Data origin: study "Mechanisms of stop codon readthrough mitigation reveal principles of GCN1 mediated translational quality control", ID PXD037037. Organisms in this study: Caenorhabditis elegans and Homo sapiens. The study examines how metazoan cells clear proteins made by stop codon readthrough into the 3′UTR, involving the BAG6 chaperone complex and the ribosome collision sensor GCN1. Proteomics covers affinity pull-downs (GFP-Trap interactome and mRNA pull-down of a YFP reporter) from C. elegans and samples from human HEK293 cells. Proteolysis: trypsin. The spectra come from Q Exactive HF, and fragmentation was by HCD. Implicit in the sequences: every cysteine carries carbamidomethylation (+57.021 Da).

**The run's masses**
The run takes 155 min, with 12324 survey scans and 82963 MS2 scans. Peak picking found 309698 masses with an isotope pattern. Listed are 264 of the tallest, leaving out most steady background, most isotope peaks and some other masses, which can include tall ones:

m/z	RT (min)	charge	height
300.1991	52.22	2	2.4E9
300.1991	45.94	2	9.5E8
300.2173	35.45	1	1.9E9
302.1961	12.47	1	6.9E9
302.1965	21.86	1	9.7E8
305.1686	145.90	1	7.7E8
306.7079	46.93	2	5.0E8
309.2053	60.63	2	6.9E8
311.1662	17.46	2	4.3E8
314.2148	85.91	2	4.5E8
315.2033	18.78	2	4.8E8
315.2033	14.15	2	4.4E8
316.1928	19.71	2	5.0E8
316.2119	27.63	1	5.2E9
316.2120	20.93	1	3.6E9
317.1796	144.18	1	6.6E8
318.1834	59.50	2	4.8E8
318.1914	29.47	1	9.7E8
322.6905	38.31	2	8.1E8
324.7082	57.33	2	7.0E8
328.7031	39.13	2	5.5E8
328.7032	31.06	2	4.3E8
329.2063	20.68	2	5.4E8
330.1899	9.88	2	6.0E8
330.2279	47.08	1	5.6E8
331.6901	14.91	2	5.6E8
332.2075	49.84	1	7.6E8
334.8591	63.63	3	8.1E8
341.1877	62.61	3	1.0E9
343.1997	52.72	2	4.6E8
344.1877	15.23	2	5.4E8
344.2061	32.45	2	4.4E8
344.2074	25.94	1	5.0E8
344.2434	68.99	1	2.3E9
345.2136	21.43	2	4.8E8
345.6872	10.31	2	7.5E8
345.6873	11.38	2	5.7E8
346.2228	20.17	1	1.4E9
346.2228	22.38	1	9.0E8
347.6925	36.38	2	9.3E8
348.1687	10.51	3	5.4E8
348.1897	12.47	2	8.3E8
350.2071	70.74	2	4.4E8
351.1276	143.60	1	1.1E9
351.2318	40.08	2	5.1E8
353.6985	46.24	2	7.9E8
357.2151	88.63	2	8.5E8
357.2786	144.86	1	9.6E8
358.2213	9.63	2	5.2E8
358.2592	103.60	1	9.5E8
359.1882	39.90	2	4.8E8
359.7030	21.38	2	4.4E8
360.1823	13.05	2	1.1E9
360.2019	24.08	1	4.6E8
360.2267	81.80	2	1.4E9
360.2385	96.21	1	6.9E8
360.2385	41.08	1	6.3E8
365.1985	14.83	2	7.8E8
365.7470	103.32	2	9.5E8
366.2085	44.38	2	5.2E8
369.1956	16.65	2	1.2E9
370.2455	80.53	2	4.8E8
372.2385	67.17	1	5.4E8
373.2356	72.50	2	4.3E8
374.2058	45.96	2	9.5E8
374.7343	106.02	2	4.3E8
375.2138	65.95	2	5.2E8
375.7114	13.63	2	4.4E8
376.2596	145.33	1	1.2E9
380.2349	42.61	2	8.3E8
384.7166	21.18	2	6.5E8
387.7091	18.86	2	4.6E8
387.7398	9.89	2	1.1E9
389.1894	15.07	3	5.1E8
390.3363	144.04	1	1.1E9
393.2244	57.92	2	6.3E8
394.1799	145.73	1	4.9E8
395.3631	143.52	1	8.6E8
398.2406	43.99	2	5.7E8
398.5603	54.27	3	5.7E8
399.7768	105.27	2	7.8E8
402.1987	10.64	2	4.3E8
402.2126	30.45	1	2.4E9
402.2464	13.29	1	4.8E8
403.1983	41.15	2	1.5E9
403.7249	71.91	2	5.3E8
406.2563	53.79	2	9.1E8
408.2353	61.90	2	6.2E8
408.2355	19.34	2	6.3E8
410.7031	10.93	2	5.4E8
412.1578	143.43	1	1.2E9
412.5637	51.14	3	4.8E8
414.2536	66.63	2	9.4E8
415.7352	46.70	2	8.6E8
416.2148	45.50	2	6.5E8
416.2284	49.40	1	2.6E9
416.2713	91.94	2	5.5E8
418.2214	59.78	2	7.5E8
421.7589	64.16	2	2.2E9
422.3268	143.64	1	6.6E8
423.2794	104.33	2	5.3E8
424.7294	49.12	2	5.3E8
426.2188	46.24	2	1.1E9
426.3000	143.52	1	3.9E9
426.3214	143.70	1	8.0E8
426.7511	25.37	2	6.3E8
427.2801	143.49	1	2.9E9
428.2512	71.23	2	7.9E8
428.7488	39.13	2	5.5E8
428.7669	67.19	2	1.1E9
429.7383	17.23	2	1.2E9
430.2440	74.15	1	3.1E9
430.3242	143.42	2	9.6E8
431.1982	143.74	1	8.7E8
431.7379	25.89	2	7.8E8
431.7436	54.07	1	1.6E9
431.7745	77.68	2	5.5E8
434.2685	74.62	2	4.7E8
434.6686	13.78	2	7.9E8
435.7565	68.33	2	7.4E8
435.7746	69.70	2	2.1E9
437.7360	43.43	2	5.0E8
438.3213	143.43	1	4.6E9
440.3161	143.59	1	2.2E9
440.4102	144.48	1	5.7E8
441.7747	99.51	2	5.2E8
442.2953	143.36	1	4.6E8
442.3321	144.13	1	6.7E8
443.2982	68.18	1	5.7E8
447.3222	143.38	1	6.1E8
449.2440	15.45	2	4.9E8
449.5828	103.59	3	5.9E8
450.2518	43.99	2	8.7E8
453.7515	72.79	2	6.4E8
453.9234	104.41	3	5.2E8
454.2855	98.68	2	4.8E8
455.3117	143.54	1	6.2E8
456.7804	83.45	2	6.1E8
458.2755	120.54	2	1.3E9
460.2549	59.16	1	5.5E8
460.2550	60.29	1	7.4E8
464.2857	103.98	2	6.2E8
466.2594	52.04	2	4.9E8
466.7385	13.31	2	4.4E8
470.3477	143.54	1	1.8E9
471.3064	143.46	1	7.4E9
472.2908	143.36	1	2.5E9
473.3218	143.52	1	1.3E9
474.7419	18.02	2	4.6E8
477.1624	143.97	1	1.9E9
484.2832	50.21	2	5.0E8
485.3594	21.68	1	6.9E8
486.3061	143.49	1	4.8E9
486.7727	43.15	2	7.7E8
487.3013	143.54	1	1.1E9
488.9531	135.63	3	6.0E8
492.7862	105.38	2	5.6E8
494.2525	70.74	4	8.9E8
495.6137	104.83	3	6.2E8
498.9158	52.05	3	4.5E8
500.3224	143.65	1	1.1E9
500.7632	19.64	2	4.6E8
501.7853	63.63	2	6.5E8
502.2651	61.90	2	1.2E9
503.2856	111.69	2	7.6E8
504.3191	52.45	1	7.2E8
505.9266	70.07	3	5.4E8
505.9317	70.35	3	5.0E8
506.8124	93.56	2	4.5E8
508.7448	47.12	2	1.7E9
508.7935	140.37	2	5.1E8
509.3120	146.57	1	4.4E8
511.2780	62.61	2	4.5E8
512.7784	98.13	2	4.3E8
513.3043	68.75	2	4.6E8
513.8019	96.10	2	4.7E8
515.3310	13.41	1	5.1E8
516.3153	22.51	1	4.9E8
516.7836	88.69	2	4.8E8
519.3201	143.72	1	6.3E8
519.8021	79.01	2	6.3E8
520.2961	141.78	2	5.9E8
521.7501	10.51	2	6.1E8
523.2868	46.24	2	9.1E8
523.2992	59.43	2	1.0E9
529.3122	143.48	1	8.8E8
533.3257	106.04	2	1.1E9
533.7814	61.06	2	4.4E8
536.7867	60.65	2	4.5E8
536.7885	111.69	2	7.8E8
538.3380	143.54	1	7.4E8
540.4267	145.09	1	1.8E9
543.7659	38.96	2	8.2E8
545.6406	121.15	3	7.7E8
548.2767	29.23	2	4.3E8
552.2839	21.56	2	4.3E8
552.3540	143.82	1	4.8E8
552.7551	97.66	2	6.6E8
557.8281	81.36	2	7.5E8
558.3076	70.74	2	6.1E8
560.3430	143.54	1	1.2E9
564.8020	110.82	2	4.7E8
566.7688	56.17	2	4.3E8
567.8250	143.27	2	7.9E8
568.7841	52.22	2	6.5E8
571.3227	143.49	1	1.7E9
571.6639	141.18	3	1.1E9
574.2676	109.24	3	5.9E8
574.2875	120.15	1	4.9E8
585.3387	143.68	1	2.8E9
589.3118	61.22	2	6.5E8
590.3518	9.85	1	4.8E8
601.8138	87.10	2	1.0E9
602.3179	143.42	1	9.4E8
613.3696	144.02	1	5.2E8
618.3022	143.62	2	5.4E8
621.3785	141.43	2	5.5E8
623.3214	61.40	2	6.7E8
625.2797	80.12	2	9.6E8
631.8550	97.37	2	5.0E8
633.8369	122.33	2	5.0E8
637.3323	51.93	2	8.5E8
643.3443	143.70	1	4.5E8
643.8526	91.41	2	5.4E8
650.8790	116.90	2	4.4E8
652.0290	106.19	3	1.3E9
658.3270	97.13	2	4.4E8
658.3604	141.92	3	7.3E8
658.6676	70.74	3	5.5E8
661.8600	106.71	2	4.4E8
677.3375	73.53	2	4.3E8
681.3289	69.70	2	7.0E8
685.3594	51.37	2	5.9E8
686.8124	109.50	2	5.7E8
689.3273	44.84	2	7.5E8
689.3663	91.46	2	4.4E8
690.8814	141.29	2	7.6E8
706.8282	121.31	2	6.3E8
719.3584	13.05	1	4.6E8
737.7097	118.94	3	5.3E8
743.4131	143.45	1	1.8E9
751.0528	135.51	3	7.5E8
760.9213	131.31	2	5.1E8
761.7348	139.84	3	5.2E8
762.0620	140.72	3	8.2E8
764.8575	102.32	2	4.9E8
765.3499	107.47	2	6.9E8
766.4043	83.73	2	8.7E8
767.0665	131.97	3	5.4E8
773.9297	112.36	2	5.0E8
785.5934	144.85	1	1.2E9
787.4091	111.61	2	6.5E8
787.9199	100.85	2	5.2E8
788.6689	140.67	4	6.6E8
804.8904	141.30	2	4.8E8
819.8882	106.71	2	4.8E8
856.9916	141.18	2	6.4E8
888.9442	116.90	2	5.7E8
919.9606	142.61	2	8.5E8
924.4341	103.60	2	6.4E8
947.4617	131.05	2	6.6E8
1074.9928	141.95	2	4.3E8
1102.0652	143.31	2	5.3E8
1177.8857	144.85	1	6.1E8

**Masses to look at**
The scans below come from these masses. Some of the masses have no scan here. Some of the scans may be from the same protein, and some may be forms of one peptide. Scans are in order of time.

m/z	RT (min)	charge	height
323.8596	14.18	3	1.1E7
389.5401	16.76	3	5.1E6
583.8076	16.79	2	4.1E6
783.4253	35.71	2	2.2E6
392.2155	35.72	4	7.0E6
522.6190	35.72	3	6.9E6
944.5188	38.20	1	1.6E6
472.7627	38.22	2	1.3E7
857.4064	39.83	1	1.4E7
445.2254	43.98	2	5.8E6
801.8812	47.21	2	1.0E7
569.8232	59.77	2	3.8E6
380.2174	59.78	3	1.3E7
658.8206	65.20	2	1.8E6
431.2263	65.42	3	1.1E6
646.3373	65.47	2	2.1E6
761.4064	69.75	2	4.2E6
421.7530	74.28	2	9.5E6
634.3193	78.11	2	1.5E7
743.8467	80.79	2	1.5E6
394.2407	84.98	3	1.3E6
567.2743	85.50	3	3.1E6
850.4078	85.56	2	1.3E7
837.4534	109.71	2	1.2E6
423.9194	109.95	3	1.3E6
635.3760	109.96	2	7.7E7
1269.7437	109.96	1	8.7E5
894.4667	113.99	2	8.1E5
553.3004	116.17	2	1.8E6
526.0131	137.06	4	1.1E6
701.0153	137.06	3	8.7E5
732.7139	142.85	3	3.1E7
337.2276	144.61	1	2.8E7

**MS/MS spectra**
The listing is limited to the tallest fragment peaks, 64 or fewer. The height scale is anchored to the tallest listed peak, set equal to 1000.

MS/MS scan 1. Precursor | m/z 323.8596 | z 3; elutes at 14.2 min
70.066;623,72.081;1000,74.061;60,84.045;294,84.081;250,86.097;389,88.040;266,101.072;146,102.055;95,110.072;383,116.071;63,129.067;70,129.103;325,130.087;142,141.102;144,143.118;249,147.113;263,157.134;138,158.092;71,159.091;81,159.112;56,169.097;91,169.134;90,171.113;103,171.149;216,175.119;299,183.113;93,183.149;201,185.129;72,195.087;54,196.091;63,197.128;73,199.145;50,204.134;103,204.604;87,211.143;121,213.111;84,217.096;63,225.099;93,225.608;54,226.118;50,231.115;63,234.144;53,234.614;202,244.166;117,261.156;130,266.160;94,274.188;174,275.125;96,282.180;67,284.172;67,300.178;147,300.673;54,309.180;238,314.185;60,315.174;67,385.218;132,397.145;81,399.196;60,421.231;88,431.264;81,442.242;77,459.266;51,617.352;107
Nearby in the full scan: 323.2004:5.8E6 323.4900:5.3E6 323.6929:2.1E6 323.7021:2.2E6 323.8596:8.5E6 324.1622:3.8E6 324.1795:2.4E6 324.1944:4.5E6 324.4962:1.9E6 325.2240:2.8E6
Fragment matches: y1 at 147.11 | y1^2 at 74.06 | y2 at 284.17 | y3 at 421.23 | y5 at 617.35 | y5^2 at 309.18 | y8^3 at 300.18 | b2 at 169.10 | b3 at 282.18 | y1-H2O at 129.10 | y1-NH3 at 130.09 | y2-H2O at 266.16 | a2 at 141.10 | imm(P) at 70.07 | imm(V) at 72.08 | imm(K-NH3) at 84.08 | imm(L/I) at 86.10 | imm(H) at 110.07
Best candidate: APLAPVHHK
ID confidence: confident
Other candidates: n/a
Protein: Protein cab-1 (cab-1, Q93249)

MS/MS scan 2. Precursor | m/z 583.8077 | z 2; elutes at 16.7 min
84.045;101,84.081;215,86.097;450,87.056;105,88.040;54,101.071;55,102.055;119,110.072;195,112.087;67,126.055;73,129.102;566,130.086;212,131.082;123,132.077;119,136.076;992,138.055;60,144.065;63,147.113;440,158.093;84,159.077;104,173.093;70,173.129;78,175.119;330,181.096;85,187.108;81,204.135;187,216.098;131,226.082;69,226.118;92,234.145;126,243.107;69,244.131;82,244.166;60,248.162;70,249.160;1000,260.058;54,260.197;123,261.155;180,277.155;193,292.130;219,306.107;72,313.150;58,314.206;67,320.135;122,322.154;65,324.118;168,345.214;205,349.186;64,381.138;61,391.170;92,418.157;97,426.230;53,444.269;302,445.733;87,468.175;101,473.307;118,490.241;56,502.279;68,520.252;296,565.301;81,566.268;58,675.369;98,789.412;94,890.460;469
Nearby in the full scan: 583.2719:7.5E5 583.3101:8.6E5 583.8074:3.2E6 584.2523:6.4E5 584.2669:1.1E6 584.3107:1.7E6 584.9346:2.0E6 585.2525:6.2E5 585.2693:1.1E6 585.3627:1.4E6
Fragment matches: y1 at 147.11 | y2 at 248.16 | y3 at 345.21 | y4 at 473.31 | y6 at 675.37 | y7 at 789.41 | y8 at 890.46 | y8^2 at 445.73 | y9^2 at 502.28 | b2 at 277.16 | y1-H2O at 129.10 | y1-NH3 at 130.09 | a2 at 249.16 | int. TN at 216.10 | int. DK at 244.13 | int. TNSD at 418.16 | imm(K-NH3) at 84.08 | imm(L/I) at 86.10 | imm(N) at 87.06 | imm(D) at 88.04 | imm(Y) at 136.08
Best candidate: YITNSDKPTK
ID confidence: confident
Other candidates: n/a
Protein: Transthyretin-like family protein (ttr-32, Q95Y92)

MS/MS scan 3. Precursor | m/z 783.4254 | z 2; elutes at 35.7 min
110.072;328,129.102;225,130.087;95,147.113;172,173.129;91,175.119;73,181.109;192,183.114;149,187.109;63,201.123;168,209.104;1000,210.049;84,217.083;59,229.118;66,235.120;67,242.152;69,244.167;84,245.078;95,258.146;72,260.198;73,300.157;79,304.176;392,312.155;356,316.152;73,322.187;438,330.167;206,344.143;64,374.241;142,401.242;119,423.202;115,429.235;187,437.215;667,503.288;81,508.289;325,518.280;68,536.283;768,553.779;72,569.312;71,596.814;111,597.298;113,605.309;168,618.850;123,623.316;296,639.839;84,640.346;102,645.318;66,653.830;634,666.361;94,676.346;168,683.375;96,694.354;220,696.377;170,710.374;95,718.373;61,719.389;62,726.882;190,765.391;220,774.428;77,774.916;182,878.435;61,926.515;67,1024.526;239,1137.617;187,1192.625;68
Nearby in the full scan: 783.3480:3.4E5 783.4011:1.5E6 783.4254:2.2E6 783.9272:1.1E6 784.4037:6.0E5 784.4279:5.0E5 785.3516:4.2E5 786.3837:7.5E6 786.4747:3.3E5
Fragment matches: y1 at 147.11 | y2 at 260.20 | y3 at 374.24 | y4 at 503.29 | y5 at 640.35 | y8 at 1024.53 | y9 at 1137.62 | y9^2 at 569.31 | y10^2 at 618.85 | y11^2 at 683.38 | y12^2 at 726.88 | b2 at 201.12 | b3 at 330.17 | b4 at 429.24 | b8 at 926.52 | b10 at 1192.63 | b10^2 at 596.81 | b11^2 at 653.83 | b12^2 at 710.37 | y1-H2O at 129.10 | y1-NH3 at 130.09 | y5-NH3 at 623.32 | y12-NH3^2 at 718.37 | b2-H2O at 183.11 | b3-H2O at 312.16 | b11-NH3^2 at 645.32 | a2 at 173.13 | a4 at 401.24 | precursor-H2O^2 at 774.43 | precursor-NH3^2 at 774.92 | int. SE at 217.08 | int. EV at 229.12 | int. SEV at 316.15 | imm(H) at 110.07
Best candidate: LSEVINNRHENIK
ID confidence: confident
Other candidates: n/a
Protein: Probable glycerol-3-phosphate dehydrogenase 2 (gpdh-2, P34517)

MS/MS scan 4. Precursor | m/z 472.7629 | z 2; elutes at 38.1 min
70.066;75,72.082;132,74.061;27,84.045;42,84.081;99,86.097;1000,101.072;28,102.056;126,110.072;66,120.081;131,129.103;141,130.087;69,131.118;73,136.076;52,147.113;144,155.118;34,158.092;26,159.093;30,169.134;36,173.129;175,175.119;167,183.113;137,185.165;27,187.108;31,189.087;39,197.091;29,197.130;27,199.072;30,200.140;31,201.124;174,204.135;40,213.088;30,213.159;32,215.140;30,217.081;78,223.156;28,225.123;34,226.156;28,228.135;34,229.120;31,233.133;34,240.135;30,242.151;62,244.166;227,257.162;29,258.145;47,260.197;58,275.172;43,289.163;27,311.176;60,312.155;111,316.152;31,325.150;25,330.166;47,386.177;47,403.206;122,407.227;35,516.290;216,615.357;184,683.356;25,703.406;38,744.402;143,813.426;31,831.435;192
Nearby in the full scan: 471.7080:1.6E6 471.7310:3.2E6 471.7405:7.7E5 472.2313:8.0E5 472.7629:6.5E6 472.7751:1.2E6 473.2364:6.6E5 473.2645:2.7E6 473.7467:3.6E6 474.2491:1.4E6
Compared with scan 3, this peptide measures about 621.32 Da lighter. Shared peaks include that scan's b2 and b3. Shifted by that mass: scan 3's y8 to 403.21 (y3 here), y9 to 516.29 (y4 here).
Fragment matches: y1 at 175.12 | y2 at 289.16 | y3 at 403.21 | y4 at 516.29 | y5 at 615.36 | y6 at 744.40 | y7 at 831.44 | b2 at 201.12 | b3 at 330.17 | y1-NH3 at 158.09 | y3-NH3 at 386.18 | y7-H2O at 813.43 | b2-H2O at 183.11 | b3-H2O at 312.16 | a2 at 173.13 | int. VI-CO at 185.17 | int. SE-CO at 189.09 | int. SE-H2O at 199.07 | int. IN-CO at 200.14 | int. VI at 213.16 | int. SE at 217.08 | int. IN at 228.14 | int. EV at 229.12 | int. SEV at 316.15 | imm(V) at 72.08 | imm(E-H2O) at 84.05 | imm(L/I) at 86.10 | imm(E) at 102.06
Best candidate: LSEVINNR
ID confidence: confident
Other candidates: n/a
Protein: Probable glycerol-3-phosphate dehydrogenase 2 (gpdh-2, P34517)

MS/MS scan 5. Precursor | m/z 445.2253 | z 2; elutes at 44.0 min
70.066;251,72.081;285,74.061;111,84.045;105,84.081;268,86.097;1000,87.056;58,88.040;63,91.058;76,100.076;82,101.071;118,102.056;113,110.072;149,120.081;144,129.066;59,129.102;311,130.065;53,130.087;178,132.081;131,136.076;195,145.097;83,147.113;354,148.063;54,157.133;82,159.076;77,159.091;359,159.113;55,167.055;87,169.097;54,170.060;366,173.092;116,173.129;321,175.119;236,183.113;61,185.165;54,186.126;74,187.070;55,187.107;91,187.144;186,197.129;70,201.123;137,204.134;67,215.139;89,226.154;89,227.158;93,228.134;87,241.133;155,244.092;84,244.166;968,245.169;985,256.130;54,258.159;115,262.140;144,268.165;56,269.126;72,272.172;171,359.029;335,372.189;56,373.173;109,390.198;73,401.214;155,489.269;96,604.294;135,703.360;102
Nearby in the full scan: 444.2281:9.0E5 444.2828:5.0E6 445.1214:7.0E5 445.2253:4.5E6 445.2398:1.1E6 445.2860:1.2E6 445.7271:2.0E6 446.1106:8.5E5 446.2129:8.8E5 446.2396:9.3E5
Fragment matches: y1 at 147.11 | y2 at 262.14 | y3 at 390.20 | y4 at 489.27 | y5 at 604.29 | y6 at 703.36 | y1-H2O at 129.10 | y1-NH3 at 130.09 | y3-H2O at 372.19 | y3-NH3 at 373.17 | a2 at 258.16 | imm(V) at 72.08 | imm(Q-NH3) at 84.05 | imm(K-NH3) at 84.08 | imm(D) at 88.04 | imm(Q) at 101.07 | imm(W) at 159.09
Best candidate: WVDVQDK
ID confidence: confident
Other candidates: n/a
Protein: Sulfhydryl oxidase (CELE_F47B7.2, H2KZY5)

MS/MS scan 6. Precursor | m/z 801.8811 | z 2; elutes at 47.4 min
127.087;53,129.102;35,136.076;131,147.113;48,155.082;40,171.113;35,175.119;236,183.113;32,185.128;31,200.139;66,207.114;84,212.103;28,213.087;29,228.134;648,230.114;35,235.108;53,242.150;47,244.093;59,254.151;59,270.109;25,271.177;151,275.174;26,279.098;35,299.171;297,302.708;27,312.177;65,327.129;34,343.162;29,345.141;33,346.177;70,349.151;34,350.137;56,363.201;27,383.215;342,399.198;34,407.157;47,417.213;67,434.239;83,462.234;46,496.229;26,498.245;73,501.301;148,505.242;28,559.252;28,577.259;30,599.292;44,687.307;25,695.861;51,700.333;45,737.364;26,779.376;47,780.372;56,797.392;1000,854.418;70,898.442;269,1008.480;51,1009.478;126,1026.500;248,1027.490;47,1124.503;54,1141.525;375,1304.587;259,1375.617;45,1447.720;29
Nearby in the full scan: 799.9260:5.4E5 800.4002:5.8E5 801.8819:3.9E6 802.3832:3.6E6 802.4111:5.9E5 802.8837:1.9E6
Fragment matches: y1 at 147.11 | y3 at 462.23 | y4 at 577.26 | y11 at 1375.62 | b2 at 228.13 | b3 at 343.16 | b9 at 1026.50 | b10 at 1141.53 | y1-H2O at 129.10 | y4-H2O at 559.25 | b9-H2O at 1008.48 | b9-NH3 at 1009.48 | b9-NH3^2 at 505.24 | b10-NH3 at 1124.50 | a2 at 200.14
Best candidate: LNDQNADRVDW[Dioxidation]PK
ID confidence: unlikely
Other candidates: n/a
Protein: Probable ubiquitin carboxyl-terminal hydrolase K02C4.3 (K02C4.3, Q09931), if the peptide is right

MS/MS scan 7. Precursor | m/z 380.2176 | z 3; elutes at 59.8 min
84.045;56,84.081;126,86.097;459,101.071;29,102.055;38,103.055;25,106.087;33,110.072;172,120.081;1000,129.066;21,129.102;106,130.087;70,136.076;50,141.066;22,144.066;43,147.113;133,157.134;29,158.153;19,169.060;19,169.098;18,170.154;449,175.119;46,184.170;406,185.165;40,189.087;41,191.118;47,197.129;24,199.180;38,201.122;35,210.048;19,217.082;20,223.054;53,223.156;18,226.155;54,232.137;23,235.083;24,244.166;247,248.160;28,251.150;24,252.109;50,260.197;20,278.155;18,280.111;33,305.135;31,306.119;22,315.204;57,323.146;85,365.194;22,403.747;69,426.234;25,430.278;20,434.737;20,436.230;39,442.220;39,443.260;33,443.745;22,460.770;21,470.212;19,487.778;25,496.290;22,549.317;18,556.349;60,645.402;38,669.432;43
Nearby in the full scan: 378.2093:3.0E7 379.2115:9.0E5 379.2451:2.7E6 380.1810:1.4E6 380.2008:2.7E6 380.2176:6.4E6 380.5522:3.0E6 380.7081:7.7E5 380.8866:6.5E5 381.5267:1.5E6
Fragment matches: y1 at 147.11 | y2 at 244.17 | y3 at 315.20 | y4 at 443.26 | y5 at 556.35 | y6 at 669.43 | y7^2 at 403.75 | y8^2 at 460.77 | y9^2 at 496.29 | b4 at 470.21 | y1-H2O at 129.10 | y1-NH3 at 130.09 | y2-H2O at 226.16 | y4-NH3 at 426.23 | y9-NH3^2 at 487.78 | a2 at 191.12 | a4 at 442.22 | int. AP at 169.10 | int. HL-CO at 223.16 | int. HL at 251.15 | int. NH at 252.11 | int. ANH at 323.15 | int. NHL at 365.19 | int. ANHL at 436.23 | imm(Q-NH3) at 84.05 | imm(K-NH3) at 84.08 | imm(L/I) at 86.10 | imm(Q) at 101.07 | imm(H) at 110.07 | imm(F) at 120.08
Best candidate: FANHLIQAPK
ID confidence: confident
Other candidates: n/a
Protein: CUB_2 domain-containing protein (C49C3.9, Q9XUF6)

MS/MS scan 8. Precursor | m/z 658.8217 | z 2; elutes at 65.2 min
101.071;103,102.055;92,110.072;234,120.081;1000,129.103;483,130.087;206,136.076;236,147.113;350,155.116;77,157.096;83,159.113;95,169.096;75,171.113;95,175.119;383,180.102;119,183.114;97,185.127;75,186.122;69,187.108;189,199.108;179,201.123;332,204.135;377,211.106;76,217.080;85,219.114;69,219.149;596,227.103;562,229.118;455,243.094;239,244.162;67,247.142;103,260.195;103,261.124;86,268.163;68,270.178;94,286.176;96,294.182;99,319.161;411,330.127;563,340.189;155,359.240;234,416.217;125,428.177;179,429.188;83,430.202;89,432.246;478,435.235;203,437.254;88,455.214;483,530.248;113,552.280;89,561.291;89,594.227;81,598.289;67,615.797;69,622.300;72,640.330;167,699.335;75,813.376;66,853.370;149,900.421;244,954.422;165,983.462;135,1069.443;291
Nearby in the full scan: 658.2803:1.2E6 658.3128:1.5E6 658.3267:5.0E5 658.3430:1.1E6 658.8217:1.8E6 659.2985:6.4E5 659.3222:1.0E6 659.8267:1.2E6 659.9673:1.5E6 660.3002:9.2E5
Fragment matches: y1 at 175.12 | y3 at 435.24 | y4 at 598.29 | y5 at 699.34 | y6 at 813.38 | y7 at 900.42 | b2 at 157.10 | b3 at 270.18 | a2 at 129.10 | imm(Y) at 136.08
Best candidate: GVIM[Oxidation]SNTYPYR
ID confidence: confident
Other candidates: n/a
Protein: CUB_2 domain-containing protein (C49C3.9, Q9XUF6)

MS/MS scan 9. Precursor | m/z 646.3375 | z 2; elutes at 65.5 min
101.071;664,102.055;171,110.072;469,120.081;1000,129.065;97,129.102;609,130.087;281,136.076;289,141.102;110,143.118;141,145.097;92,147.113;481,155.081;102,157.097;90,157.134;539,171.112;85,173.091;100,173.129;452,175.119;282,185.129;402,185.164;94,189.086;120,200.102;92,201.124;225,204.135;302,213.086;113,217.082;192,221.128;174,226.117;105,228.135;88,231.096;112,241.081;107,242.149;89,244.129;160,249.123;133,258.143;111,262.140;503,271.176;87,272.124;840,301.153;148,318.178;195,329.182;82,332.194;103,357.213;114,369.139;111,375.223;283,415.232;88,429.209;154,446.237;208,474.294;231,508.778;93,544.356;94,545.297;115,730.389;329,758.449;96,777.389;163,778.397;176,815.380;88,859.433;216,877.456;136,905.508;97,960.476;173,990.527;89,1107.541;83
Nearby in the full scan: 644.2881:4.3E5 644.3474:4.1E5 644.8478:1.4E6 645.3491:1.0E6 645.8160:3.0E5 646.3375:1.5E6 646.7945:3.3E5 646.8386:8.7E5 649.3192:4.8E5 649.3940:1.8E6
Fragment matches: y1 at 147.11 | y2 at 204.14 | y3 at 318.18 | y4 at 446.24 | y5 at 545.30 | y8 at 730.39 | y9 at 859.43 | y10 at 960.48 | y11 at 1107.54 | b2 at 185.13 | b3 at 332.19 | y1-H2O at 129.10 | y1-NH3 at 130.09 | y3-NH3 at 301.15 | y4-NH3 at 429.21 | b4-H2O at 415.23 | a2 at 157.13 | int. GAV at 228.14 | imm(Q) at 101.07 | imm(E) at 102.06 | imm(F) at 120.08
Best candidate: ALFTEGGAVQNGK
ID confidence: confident
Other candidates: n/a
Protein: Protein cab-1 (cab-1, Q93249)

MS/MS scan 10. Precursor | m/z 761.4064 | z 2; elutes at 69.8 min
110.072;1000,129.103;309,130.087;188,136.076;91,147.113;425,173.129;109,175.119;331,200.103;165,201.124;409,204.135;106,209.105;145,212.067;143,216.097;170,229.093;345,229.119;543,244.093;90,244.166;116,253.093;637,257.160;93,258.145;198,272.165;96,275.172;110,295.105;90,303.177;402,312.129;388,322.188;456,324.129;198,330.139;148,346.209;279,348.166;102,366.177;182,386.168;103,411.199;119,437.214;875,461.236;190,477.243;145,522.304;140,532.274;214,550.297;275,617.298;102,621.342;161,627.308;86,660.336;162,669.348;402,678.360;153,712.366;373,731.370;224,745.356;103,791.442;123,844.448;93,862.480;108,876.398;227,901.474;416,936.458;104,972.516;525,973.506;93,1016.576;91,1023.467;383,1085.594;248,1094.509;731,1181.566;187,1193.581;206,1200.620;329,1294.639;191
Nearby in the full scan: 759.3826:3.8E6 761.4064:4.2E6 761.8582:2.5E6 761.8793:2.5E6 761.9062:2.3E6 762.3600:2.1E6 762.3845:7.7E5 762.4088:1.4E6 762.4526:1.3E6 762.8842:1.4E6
Fragment matches: y1 at 147.11 | y2 at 275.17 | y3 at 346.21 | y4 at 461.24 | y5 at 532.27 | y6 at 660.34 | y7 at 731.37 | y8 at 844.45 | y9 at 901.47 | y10 at 972.52 | y11 at 1085.59 | y12 at 1200.62 | y13^2 at 669.35 | b3 at 322.19 | b4 at 437.21 | b5 at 550.30 | b6 at 621.34 | b7 at 678.36 | b8 at 791.44 | b9 at 862.48 | y1-H2O at 129.10 | y1-NH3 at 130.09 | y2-H2O at 257.16 | y2-NH3 at 258.15 | b10-NH3 at 973.51 | a5 at 522.30 | int. AQ at 200.10 | int. DI-CO at 201.12 | int. AH at 209.11 | int. DI at 229.12 | int. HD at 253.09 | int. AHD at 324.13 | int. HDI at 366.18 | int. AQAD at 386.17 | imm(H) at 110.07
Best candidate: LAHDIAGLAQADAQK
ID confidence: confident
Other candidates: n/a
Protein: Sulfhydryl oxidase (CELE_F47B7.2, H2KZY5)
Further peaks fit a co-eluting peptide: NNTVAFMQAQDQR, 2+, precursor 761.86. Ions: y1 at 175.12 | b2 at 229.09 | y2 at 303.18 | b3 at 330.14 | y5 at 617.30 | y6 at 745.36 | y7 at 876.40 | y8 at 1023.47 | y9 at 1094.51 | y10 at 1193.58

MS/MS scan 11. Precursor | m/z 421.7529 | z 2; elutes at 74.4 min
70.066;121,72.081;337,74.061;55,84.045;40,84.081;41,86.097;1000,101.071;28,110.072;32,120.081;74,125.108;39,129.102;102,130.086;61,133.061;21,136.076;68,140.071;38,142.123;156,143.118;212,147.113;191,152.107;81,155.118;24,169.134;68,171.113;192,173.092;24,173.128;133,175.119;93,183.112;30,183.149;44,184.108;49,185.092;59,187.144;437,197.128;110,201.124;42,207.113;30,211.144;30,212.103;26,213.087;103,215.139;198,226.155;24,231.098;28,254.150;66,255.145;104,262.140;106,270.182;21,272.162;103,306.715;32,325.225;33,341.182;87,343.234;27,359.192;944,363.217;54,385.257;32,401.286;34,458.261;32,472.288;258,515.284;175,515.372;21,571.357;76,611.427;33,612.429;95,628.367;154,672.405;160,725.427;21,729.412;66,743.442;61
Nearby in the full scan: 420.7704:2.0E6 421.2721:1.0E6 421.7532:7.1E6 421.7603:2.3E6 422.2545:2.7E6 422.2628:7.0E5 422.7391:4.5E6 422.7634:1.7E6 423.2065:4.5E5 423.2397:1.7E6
Fragment matches: y1 at 147.11 | y2 at 262.14 | y3 at 359.19 | y4 at 458.26 | y5 at 515.28 | y6 at 628.37 | y7 at 729.41 | b2 at 215.14 | y1-H2O at 129.10 | y1-NH3 at 130.09 | y3-H2O at 341.18 | b2-H2O at 197.13 | a2 at 187.14 | int. PD-CO at 185.09 | int. PD at 213.09 | int. GVP at 254.15 | int. IGV at 270.18 | imm(P) at 70.07 | imm(V) at 72.08 | imm(T) at 74.06 | imm(K-NH3) at 84.08 | imm(L/I) at 86.10
Best candidate: LTIGVPDK
ID confidence: confident
Other candidates: n/a
Protein: Transthyretin-like family protein (ttr-32, Q95Y92)
Further peaks fit a co-eluting peptide: VATVSLPR, 2+, precursor 421.76. Ions: b2 at 171.11 | y1 at 175.12 | b3 at 272.16 | y3 at 385.26 | y4 at 472.29 | y5 at 571.36 | y6 at 672.41 | y7 at 743.44

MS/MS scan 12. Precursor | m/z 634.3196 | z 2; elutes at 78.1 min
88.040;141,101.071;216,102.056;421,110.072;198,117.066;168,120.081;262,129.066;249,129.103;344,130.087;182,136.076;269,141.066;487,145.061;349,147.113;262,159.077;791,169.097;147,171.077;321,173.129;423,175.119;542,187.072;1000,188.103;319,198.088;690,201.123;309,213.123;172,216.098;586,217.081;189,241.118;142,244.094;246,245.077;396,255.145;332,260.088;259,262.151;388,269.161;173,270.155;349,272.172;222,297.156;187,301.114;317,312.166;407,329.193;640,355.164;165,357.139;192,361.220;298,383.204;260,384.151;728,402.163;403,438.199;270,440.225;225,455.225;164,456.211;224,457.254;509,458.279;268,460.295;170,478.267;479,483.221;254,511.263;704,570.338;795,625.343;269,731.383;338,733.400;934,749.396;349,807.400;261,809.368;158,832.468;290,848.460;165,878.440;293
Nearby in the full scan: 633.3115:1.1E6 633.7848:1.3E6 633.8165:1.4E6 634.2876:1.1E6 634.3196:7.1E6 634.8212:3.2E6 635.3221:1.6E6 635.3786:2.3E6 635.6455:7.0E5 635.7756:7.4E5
Fragment matches: y1 at 147.11 | y4 at 478.27 | y7 at 809.37 | b2 at 201.12 | y1-H2O at 129.10 | y1-NH3 at 130.09 | a2 at 173.13 | imm(D) at 88.04 | imm(F) at 120.08
Best candidate: LSGSLTDDPSFK via the M+1 peak
ID confidence: likely
Other candidates: n/a
Protein: Sulfhydryl oxidase (CELE_F47B7.2, H2KZY5), if the peptide is right

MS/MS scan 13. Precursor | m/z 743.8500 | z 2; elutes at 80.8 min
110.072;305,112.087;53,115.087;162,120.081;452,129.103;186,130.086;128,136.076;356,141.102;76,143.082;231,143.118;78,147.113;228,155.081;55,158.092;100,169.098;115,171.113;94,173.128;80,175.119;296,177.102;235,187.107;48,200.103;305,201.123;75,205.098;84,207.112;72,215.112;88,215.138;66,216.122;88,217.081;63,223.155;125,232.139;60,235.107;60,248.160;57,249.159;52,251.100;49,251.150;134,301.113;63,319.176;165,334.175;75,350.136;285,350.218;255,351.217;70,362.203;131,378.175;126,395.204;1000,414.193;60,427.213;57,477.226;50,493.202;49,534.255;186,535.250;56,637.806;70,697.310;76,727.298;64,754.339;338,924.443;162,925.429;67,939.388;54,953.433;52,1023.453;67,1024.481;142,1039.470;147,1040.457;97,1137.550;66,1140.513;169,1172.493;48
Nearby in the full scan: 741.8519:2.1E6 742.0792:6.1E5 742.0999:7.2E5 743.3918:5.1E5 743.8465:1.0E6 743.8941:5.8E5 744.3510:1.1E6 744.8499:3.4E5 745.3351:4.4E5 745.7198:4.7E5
Fragment matches: y1 at 147.11 | y2 at 248.16 | y3 at 362.20 | y4 at 477.23 | y5 at 534.26 | y6 at 697.31 | y7 at 754.34 | y9 at 924.44 | y10 at 1039.47 | y11 at 1140.51 | b2 at 143.08 | b3 at 200.10 | b10 at 953.43 | y1-H2O at 129.10 | y1-NH3 at 130.09 | a2 at 115.09 | int. LGY at 334.18 | imm(F) at 120.08 | imm(Y) at 136.08
Best candidate: AAGFTDGLGYGDNTK
ID confidence: probable
Other candidates: n/a
Protein: Probable glycerol-3-phosphate dehydrogenase 2 (gpdh-2, P34517)

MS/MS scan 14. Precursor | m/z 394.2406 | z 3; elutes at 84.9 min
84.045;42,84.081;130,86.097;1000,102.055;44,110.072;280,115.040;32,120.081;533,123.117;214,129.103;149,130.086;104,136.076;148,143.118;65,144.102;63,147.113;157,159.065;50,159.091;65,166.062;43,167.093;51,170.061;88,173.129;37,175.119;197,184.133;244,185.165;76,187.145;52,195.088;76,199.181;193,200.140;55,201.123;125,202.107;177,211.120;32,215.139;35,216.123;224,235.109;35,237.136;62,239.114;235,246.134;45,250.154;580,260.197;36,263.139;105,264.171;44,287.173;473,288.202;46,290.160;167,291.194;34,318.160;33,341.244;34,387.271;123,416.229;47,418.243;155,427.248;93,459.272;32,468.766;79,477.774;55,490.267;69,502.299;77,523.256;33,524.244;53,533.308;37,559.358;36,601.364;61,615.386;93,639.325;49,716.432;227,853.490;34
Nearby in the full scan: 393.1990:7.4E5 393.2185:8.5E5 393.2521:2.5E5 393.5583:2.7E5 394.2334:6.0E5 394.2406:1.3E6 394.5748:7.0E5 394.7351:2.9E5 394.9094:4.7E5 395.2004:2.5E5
Fragment matches: y1 at 175.12 | y2 at 288.20 | y3 at 387.27 | y4 at 502.30 | y5 at 615.39 | y6 at 716.43 | y7 at 853.49 | y7^2 at 427.25 | y8^2 at 477.77 | y7-H2O^2 at 418.24 | y8-H2O^2 at 468.77 | a2 at 199.18 | imm(L/I) at 86.10 | imm(H) at 110.07
Best candidate: LITHTLDVIR
ID confidence: confident
Other candidates: n/a
Protein: Condensin complex subunit capg-1 (capg-1, G5EFJ4)

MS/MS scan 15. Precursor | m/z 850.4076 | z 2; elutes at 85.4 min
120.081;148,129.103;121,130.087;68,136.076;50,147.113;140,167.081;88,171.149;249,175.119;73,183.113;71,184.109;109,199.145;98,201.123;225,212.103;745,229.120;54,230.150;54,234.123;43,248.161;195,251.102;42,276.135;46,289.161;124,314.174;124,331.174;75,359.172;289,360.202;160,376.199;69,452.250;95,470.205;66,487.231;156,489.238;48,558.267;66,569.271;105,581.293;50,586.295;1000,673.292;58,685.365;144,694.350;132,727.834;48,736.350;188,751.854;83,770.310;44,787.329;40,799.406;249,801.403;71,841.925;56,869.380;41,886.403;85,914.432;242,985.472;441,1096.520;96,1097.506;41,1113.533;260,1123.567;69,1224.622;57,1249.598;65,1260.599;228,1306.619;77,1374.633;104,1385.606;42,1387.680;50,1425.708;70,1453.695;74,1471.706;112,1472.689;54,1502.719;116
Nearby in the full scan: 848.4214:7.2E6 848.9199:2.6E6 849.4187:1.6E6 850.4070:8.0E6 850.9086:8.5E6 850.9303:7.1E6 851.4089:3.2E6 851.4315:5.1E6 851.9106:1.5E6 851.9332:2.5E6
Fragment matches: y1 at 175.12 | y3 at 289.16 | y4 at 360.20 | y5 at 489.24 | y6 at 586.30 | y7 at 685.37 | y8 at 799.41 | y9 at 914.43 | y10 at 985.47 | y11 at 1113.53 | y12 at 1260.60 | y13 at 1374.63 | y14 at 1471.71 | y14^2 at 736.35 | b2 at 229.12 | y14-H2O at 1453.70 | y14-NH3^2 at 727.83 | b5-H2O at 569.27 | b10-H2O at 1096.52 | b10-NH3 at 1097.51 | a2 at 201.12 | int. PN-CO at 184.11 | int. PN at 212.10 | int. FQ at 276.14 | int. PNF at 359.17 | int. PNFQ at 487.23 | int. PNFQA at 558.27 | int. PNFQAD at 673.29 | imm(F) at 120.08
Best candidate: EVPNFQADNVPEAGGR
ID confidence: confident
Other candidates: n/a
Protein: Neuropeptide-Like Protein (nlp-39, O17707)
Further peaks fit a co-eluting peptide: VVDYTGDRTIEGFTK, 2+, precursor 850.93. Ions: y1 at 147.11 | b2 at 199.15 | y2 at 248.16 | b3 at 314.17 | y4 at 452.25 | y5 at 581.29 | y11 at 1224.62 | y12 at 1387.68 | y13 at 1502.72

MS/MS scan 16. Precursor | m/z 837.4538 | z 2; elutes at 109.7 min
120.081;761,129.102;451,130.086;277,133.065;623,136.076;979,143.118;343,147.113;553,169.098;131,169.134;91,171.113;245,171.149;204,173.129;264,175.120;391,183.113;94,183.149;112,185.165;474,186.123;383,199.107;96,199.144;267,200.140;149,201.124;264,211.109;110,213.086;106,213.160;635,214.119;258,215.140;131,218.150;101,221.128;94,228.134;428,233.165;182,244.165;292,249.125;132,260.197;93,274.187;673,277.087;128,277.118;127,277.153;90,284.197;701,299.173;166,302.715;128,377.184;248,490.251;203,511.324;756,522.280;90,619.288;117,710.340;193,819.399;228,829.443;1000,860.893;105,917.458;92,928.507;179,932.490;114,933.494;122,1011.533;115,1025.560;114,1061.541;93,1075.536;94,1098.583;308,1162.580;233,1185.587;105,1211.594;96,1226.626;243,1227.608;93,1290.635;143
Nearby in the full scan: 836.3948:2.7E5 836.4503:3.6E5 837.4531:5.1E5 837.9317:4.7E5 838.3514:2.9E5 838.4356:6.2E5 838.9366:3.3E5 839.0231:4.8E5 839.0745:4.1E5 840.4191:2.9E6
Fragment matches: y1 at 175.12 | y2 at 274.19 | y7 at 829.44 | y8 at 928.51 | y9 at 1075.54 | y10 at 1162.58 | y11 at 1290.64 | b2 at 213.16 | b3 at 284.20 | b5 at 511.32 | y10-CH4SO at 1098.58 | a2 at 185.17 | int. AVQ at 299.17
Best candidate: LVAVQSM[Oxidation]VPLETDVR via the M+1 peak
ID confidence: confident
Other candidates: n/a
Protein: Condensin complex subunit capg-1 (capg-1, G5EFJ4)

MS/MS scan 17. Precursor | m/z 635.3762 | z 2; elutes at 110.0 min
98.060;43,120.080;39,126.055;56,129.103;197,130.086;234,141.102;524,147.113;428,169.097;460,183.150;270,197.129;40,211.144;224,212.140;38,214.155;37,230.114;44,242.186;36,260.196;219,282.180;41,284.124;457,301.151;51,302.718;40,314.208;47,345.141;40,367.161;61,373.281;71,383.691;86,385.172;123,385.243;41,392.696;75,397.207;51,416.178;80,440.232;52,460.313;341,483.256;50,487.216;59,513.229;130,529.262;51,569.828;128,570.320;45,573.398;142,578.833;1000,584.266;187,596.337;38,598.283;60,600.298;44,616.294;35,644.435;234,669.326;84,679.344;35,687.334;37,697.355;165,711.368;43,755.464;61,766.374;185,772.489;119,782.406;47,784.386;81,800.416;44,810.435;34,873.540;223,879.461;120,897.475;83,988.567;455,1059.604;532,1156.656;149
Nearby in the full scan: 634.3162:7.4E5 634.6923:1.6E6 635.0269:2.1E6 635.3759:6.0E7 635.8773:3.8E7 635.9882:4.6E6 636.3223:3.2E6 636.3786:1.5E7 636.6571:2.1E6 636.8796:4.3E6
Fragment matches: y1 at 147.11 | y2 at 260.20 | y3 at 373.28 | y4 at 460.31 | y5 at 573.40 | y6 at 644.44 | y7 at 772.49 | y8 at 873.54 | y9 at 988.57 | y10 at 1059.60 | y11 at 1156.66 | y11^2 at 578.83 | b2 at 211.14 | b3 at 282.18 | b4 at 397.21 | b7 at 697.36 | b8 at 810.44 | b9 at 897.48 | y1-H2O at 129.10 | y1-NH3 at 130.09 | y2-H2O at 242.19 | y6-NH3^2 at 314.21 | y7-NH3 at 755.46 | y11-H2O^2 at 569.83 | y11-NH3^2 at 570.32 | b7-H2O at 679.34 | b9-H2O at 879.46 | a2 at 183.15 | int. PA-CO at 141.10 | int. PA at 169.10 | int. TQ at 230.11 | int. PAD at 284.12 | int. TQA at 301.15 | int. DTQ at 345.14 | int. PADT at 385.17 | int. AISL at 385.24 | int. ADTQ at 416.18 | int. PADTQ at 513.23 | int. PADTQA at 584.27
Best candidate: IPADTQAISLIK
ID confidence: confident
Other candidates: n/a
Protein: Probable glycerol-3-phosphate dehydrogenase 2 (gpdh-2, P34517)

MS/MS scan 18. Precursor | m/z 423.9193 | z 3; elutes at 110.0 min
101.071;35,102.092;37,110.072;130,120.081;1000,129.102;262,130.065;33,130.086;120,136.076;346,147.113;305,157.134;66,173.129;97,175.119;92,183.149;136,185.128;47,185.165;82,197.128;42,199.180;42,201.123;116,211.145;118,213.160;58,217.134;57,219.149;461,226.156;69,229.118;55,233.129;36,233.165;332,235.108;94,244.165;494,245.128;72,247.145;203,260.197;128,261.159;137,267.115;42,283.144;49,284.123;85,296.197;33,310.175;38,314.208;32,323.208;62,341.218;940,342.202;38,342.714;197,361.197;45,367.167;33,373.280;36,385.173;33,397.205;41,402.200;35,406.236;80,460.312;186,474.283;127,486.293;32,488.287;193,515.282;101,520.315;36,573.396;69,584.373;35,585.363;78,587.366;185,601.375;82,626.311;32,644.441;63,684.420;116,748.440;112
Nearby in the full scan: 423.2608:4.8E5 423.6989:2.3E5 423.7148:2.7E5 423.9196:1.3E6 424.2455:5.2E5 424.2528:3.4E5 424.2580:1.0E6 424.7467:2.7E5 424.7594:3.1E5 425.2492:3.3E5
The same neutral mass as scan 17, in a different charge state and at about the same time. Shared peaks include that scan's b2, b4, y1, y2, y3, y4, y5 and y6.
Fragment matches: y1 at 147.11 | y2 at 260.20 | y3 at 373.28 | y4 at 460.31 | y5 at 573.40 | y6 at 644.44 | b2 at 211.15 | b4 at 397.21 | b6 at 626.31 | y1-H2O at 129.10 | y1-NH3 at 130.09 | y6-NH3^2 at 314.21 | a2 at 183.15 | imm(Q) at 101.07
Best candidate: IPADTQAISLIK
ID confidence: probable
Other candidates: n/a
Protein: Probable glycerol-3-phosphate dehydrogenase 2 (gpdh-2, P34517)

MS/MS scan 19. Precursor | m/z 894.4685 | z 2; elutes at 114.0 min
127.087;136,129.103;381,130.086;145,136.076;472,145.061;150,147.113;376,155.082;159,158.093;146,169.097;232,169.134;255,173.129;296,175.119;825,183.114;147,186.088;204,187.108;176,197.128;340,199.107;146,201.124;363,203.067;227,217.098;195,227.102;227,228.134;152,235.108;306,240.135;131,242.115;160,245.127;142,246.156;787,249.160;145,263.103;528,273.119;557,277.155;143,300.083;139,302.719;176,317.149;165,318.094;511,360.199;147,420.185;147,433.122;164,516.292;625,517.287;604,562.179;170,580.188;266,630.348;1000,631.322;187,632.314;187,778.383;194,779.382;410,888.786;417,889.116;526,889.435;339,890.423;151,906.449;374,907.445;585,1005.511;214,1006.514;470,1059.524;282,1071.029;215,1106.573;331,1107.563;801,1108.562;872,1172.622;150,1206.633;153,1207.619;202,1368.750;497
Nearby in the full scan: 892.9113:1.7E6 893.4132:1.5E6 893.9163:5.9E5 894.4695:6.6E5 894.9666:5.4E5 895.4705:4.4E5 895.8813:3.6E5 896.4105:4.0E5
Fragment matches: y1 at 147.11 | y6 at 630.35 | y11 at 1172.62 | y13 at 1368.75 | b2 at 145.06 | b3 at 273.12 | b4 at 420.19 | b10 at 1059.52 | y1-H2O at 129.10 | y1-NH3 at 130.09 | a3 at 245.13
Best candidate: SGQFPVIENSVPVGETK
ID confidence: probable
Other candidates: n/a
Protein: Condensin complex subunit capg-1 (capg-1, G5EFJ4)
Further peaks fit a co-eluting peptide: FDSDDVTVQFDGVNAR, 2+, precursor 892.91. Ions: y1 at 175.12 | y2 at 246.16 | b2 at 263.10 | y3 at 360.20 | y5 at 516.29 | b5 at 580.19 | y6 at 631.32 | y7 at 778.38 | y8 at 906.45 | y9 at 1005.51

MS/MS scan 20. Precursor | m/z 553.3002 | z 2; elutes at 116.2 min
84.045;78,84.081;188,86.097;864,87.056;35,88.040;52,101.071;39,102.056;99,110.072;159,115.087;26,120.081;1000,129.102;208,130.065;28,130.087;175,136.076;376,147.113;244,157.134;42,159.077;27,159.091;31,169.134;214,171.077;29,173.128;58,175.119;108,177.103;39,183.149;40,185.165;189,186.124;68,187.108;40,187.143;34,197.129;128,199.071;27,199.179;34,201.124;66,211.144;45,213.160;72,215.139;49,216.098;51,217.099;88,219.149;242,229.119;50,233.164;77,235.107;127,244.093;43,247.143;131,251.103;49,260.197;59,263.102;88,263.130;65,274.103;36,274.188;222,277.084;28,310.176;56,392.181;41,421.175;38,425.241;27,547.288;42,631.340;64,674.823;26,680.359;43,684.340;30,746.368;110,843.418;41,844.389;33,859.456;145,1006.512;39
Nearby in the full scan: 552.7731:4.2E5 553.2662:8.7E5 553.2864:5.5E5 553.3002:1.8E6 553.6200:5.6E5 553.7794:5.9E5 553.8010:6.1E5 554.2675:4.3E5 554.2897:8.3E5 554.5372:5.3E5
Fragment matches: y1 at 175.12 | y2 at 274.19 | y5 at 631.34 | y6 at 746.37 | y7 at 859.46 | y8 at 1006.51 | b2 at 247.14 | a2 at 219.15 | int. LD-CO at 201.12 | int. LD at 229.12 | imm(E-H2O) at 84.05 | imm(L/I) at 86.10 | imm(D) at 88.04 | imm(E) at 102.06 | imm(F) at 120.08
Best candidate: VFLDEIDVR
ID confidence: confident
Other candidates: n/a
Protein: Condensin complex subunit capg-1 (capg-1, G5EFJ4)

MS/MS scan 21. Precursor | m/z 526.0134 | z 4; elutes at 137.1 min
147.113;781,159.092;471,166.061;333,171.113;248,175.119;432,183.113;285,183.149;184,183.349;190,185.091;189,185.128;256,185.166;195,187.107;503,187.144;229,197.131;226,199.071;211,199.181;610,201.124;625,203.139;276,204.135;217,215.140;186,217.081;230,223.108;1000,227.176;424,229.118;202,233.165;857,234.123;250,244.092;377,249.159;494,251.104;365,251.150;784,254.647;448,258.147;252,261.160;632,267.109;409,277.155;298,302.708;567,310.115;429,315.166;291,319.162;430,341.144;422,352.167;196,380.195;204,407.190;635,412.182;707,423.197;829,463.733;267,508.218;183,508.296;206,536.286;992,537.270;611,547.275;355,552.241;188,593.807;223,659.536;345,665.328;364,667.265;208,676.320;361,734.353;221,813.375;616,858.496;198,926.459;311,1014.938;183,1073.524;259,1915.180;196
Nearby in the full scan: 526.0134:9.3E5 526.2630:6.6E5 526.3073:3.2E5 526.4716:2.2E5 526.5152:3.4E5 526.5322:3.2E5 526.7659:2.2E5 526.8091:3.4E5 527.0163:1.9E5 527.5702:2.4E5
Fragment matches: y1 at 147.11 | y3 at 319.16 | y5 at 547.28 | y6 at 676.32 | y7 at 813.38 | y7^2 at 407.19 | y8 at 926.46 | y8^2 at 463.73 | y9 at 1073.52 | y9^2 at 537.27 | y10^2 at 593.81 | b2 at 251.15 | b4 at 423.20 | b5 at 536.29 | b6 at 665.33 | b7-H2O at 734.35 | int. HGD at 310.12 | int. LHE at 380.20
Best candidate: IHGDLESYIFLHELDGDK
ID confidence: confident
Other candidates: n/a
Protein: Condensin complex subunit capg-1 (capg-1, G5EFJ4)

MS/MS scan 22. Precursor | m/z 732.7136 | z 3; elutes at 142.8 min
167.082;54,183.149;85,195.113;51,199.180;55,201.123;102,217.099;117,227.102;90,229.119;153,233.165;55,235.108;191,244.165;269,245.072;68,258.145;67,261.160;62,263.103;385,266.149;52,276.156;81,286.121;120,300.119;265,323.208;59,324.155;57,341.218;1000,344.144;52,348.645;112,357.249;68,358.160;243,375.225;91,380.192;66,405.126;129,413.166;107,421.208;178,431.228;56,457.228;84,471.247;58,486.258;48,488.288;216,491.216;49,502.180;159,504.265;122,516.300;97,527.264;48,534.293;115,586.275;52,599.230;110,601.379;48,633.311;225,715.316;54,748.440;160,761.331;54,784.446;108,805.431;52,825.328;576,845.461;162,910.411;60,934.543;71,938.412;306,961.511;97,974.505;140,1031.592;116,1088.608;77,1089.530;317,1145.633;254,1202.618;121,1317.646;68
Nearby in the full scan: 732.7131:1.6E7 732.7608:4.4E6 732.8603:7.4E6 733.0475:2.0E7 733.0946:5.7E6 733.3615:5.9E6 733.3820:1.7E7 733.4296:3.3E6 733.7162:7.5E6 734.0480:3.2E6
Fragment matches: none
Best candidate: no confident match

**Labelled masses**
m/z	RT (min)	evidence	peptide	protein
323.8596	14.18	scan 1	APLAPVHHK	cab-1
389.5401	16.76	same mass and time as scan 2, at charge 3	YITNSDKPTK	ttr-32
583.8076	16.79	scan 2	YITNSDKPTK	ttr-32
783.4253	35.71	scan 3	LSEVINNRHENIK	gpdh-2
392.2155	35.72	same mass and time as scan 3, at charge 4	LSEVINNRHENIK	gpdh-2
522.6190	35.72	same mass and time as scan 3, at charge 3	LSEVINNRHENIK	gpdh-2
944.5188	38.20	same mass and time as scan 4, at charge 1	LSEVINNR	gpdh-2
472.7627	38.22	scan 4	LSEVINNR	gpdh-2
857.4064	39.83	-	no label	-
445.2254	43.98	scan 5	WVDVQDK	Sulfhydryl oxidase (H2KZY5)
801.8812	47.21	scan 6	LNDQNADRVDW[Dioxidation]PK (only a guess)	K02C4.3, if the peptide is right
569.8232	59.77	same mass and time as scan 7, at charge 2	FANHLIQAPK	C49C3.9
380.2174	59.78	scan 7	FANHLIQAPK	C49C3.9
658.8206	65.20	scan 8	GVIM[Oxidation]SNTYPYR	C49C3.9
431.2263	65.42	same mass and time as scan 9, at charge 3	ALFTEGGAVQNGK	cab-1
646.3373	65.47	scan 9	ALFTEGGAVQNGK	cab-1
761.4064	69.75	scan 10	LAHDIAGLAQADAQK	Sulfhydryl oxidase (H2KZY5)
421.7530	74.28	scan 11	LTIGVPDK	ttr-32
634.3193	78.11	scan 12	LSGSLTDDPSFK via the M+1 peak (uncertain)	Sulfhydryl oxidase (H2KZY5), if the peptide is right
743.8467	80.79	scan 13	AAGFTDGLGYGDNTK	gpdh-2
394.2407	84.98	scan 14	LITHTLDVIR	capg-1
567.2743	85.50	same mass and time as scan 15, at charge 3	EVPNFQADNVPEAGGR	nlp-39
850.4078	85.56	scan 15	EVPNFQADNVPEAGGR	nlp-39
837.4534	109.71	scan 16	LVAVQSM[Oxidation]VPLETDVR via the M+1 peak	capg-1
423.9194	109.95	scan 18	IPADTQAISLIK	gpdh-2
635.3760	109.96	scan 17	IPADTQAISLIK	gpdh-2
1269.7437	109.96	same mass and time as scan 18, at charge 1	IPADTQAISLIK	gpdh-2
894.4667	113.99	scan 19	SGQFPVIENSVPVGETK	capg-1
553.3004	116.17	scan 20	VFLDEIDVR	capg-1
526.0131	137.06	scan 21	IHGDLESYIFLHELDGDK	capg-1
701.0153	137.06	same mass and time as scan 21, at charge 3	IHGDLESYIFLHELDGDK	capg-1
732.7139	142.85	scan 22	no label	-
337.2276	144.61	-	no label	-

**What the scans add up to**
- Scans 1 and 9: 2 peptides of Protein cab-1 (cab-1, Q93249). These scans cover residues 63-75 and 173-181 of its 425 residues.
- Scans 2 and 11: 2 peptides of Transthyretin-like family protein (ttr-32, Q95Y92). These scans cover residues 98-115 of its 139 residues.
- Scans 3, 4, 13, 17 and 18: 4 peptides of Probable glycerol-3-phosphate dehydrogenase 2 (gpdh-2, P34517). These scans cover residues 83-95, 142-153 and 254-268 of its 392 residues.
- Scans 5 and 10: 2 peptides of Sulfhydryl oxidase (CELE_F47B7.2, H2KZY5). These scans cover residues 155-169 and 269-275 of its 678 residues. Scan 12 may belong here too.
- Scans 7 and 8: 2 peptides of CUB_2 domain-containing protein (C49C3.9, Q9XUF6). These scans cover residues 368-378 and 385-394 of its 491 residues.
- Scans 14, 16, 19, 20 and 21: 5 peptides of Condensin complex subunit capg-1 (capg-1, G5EFJ4). These scans cover residues 131-139, 292-306, 434-443, 648-664 and 992-1009 of its 1153 residues.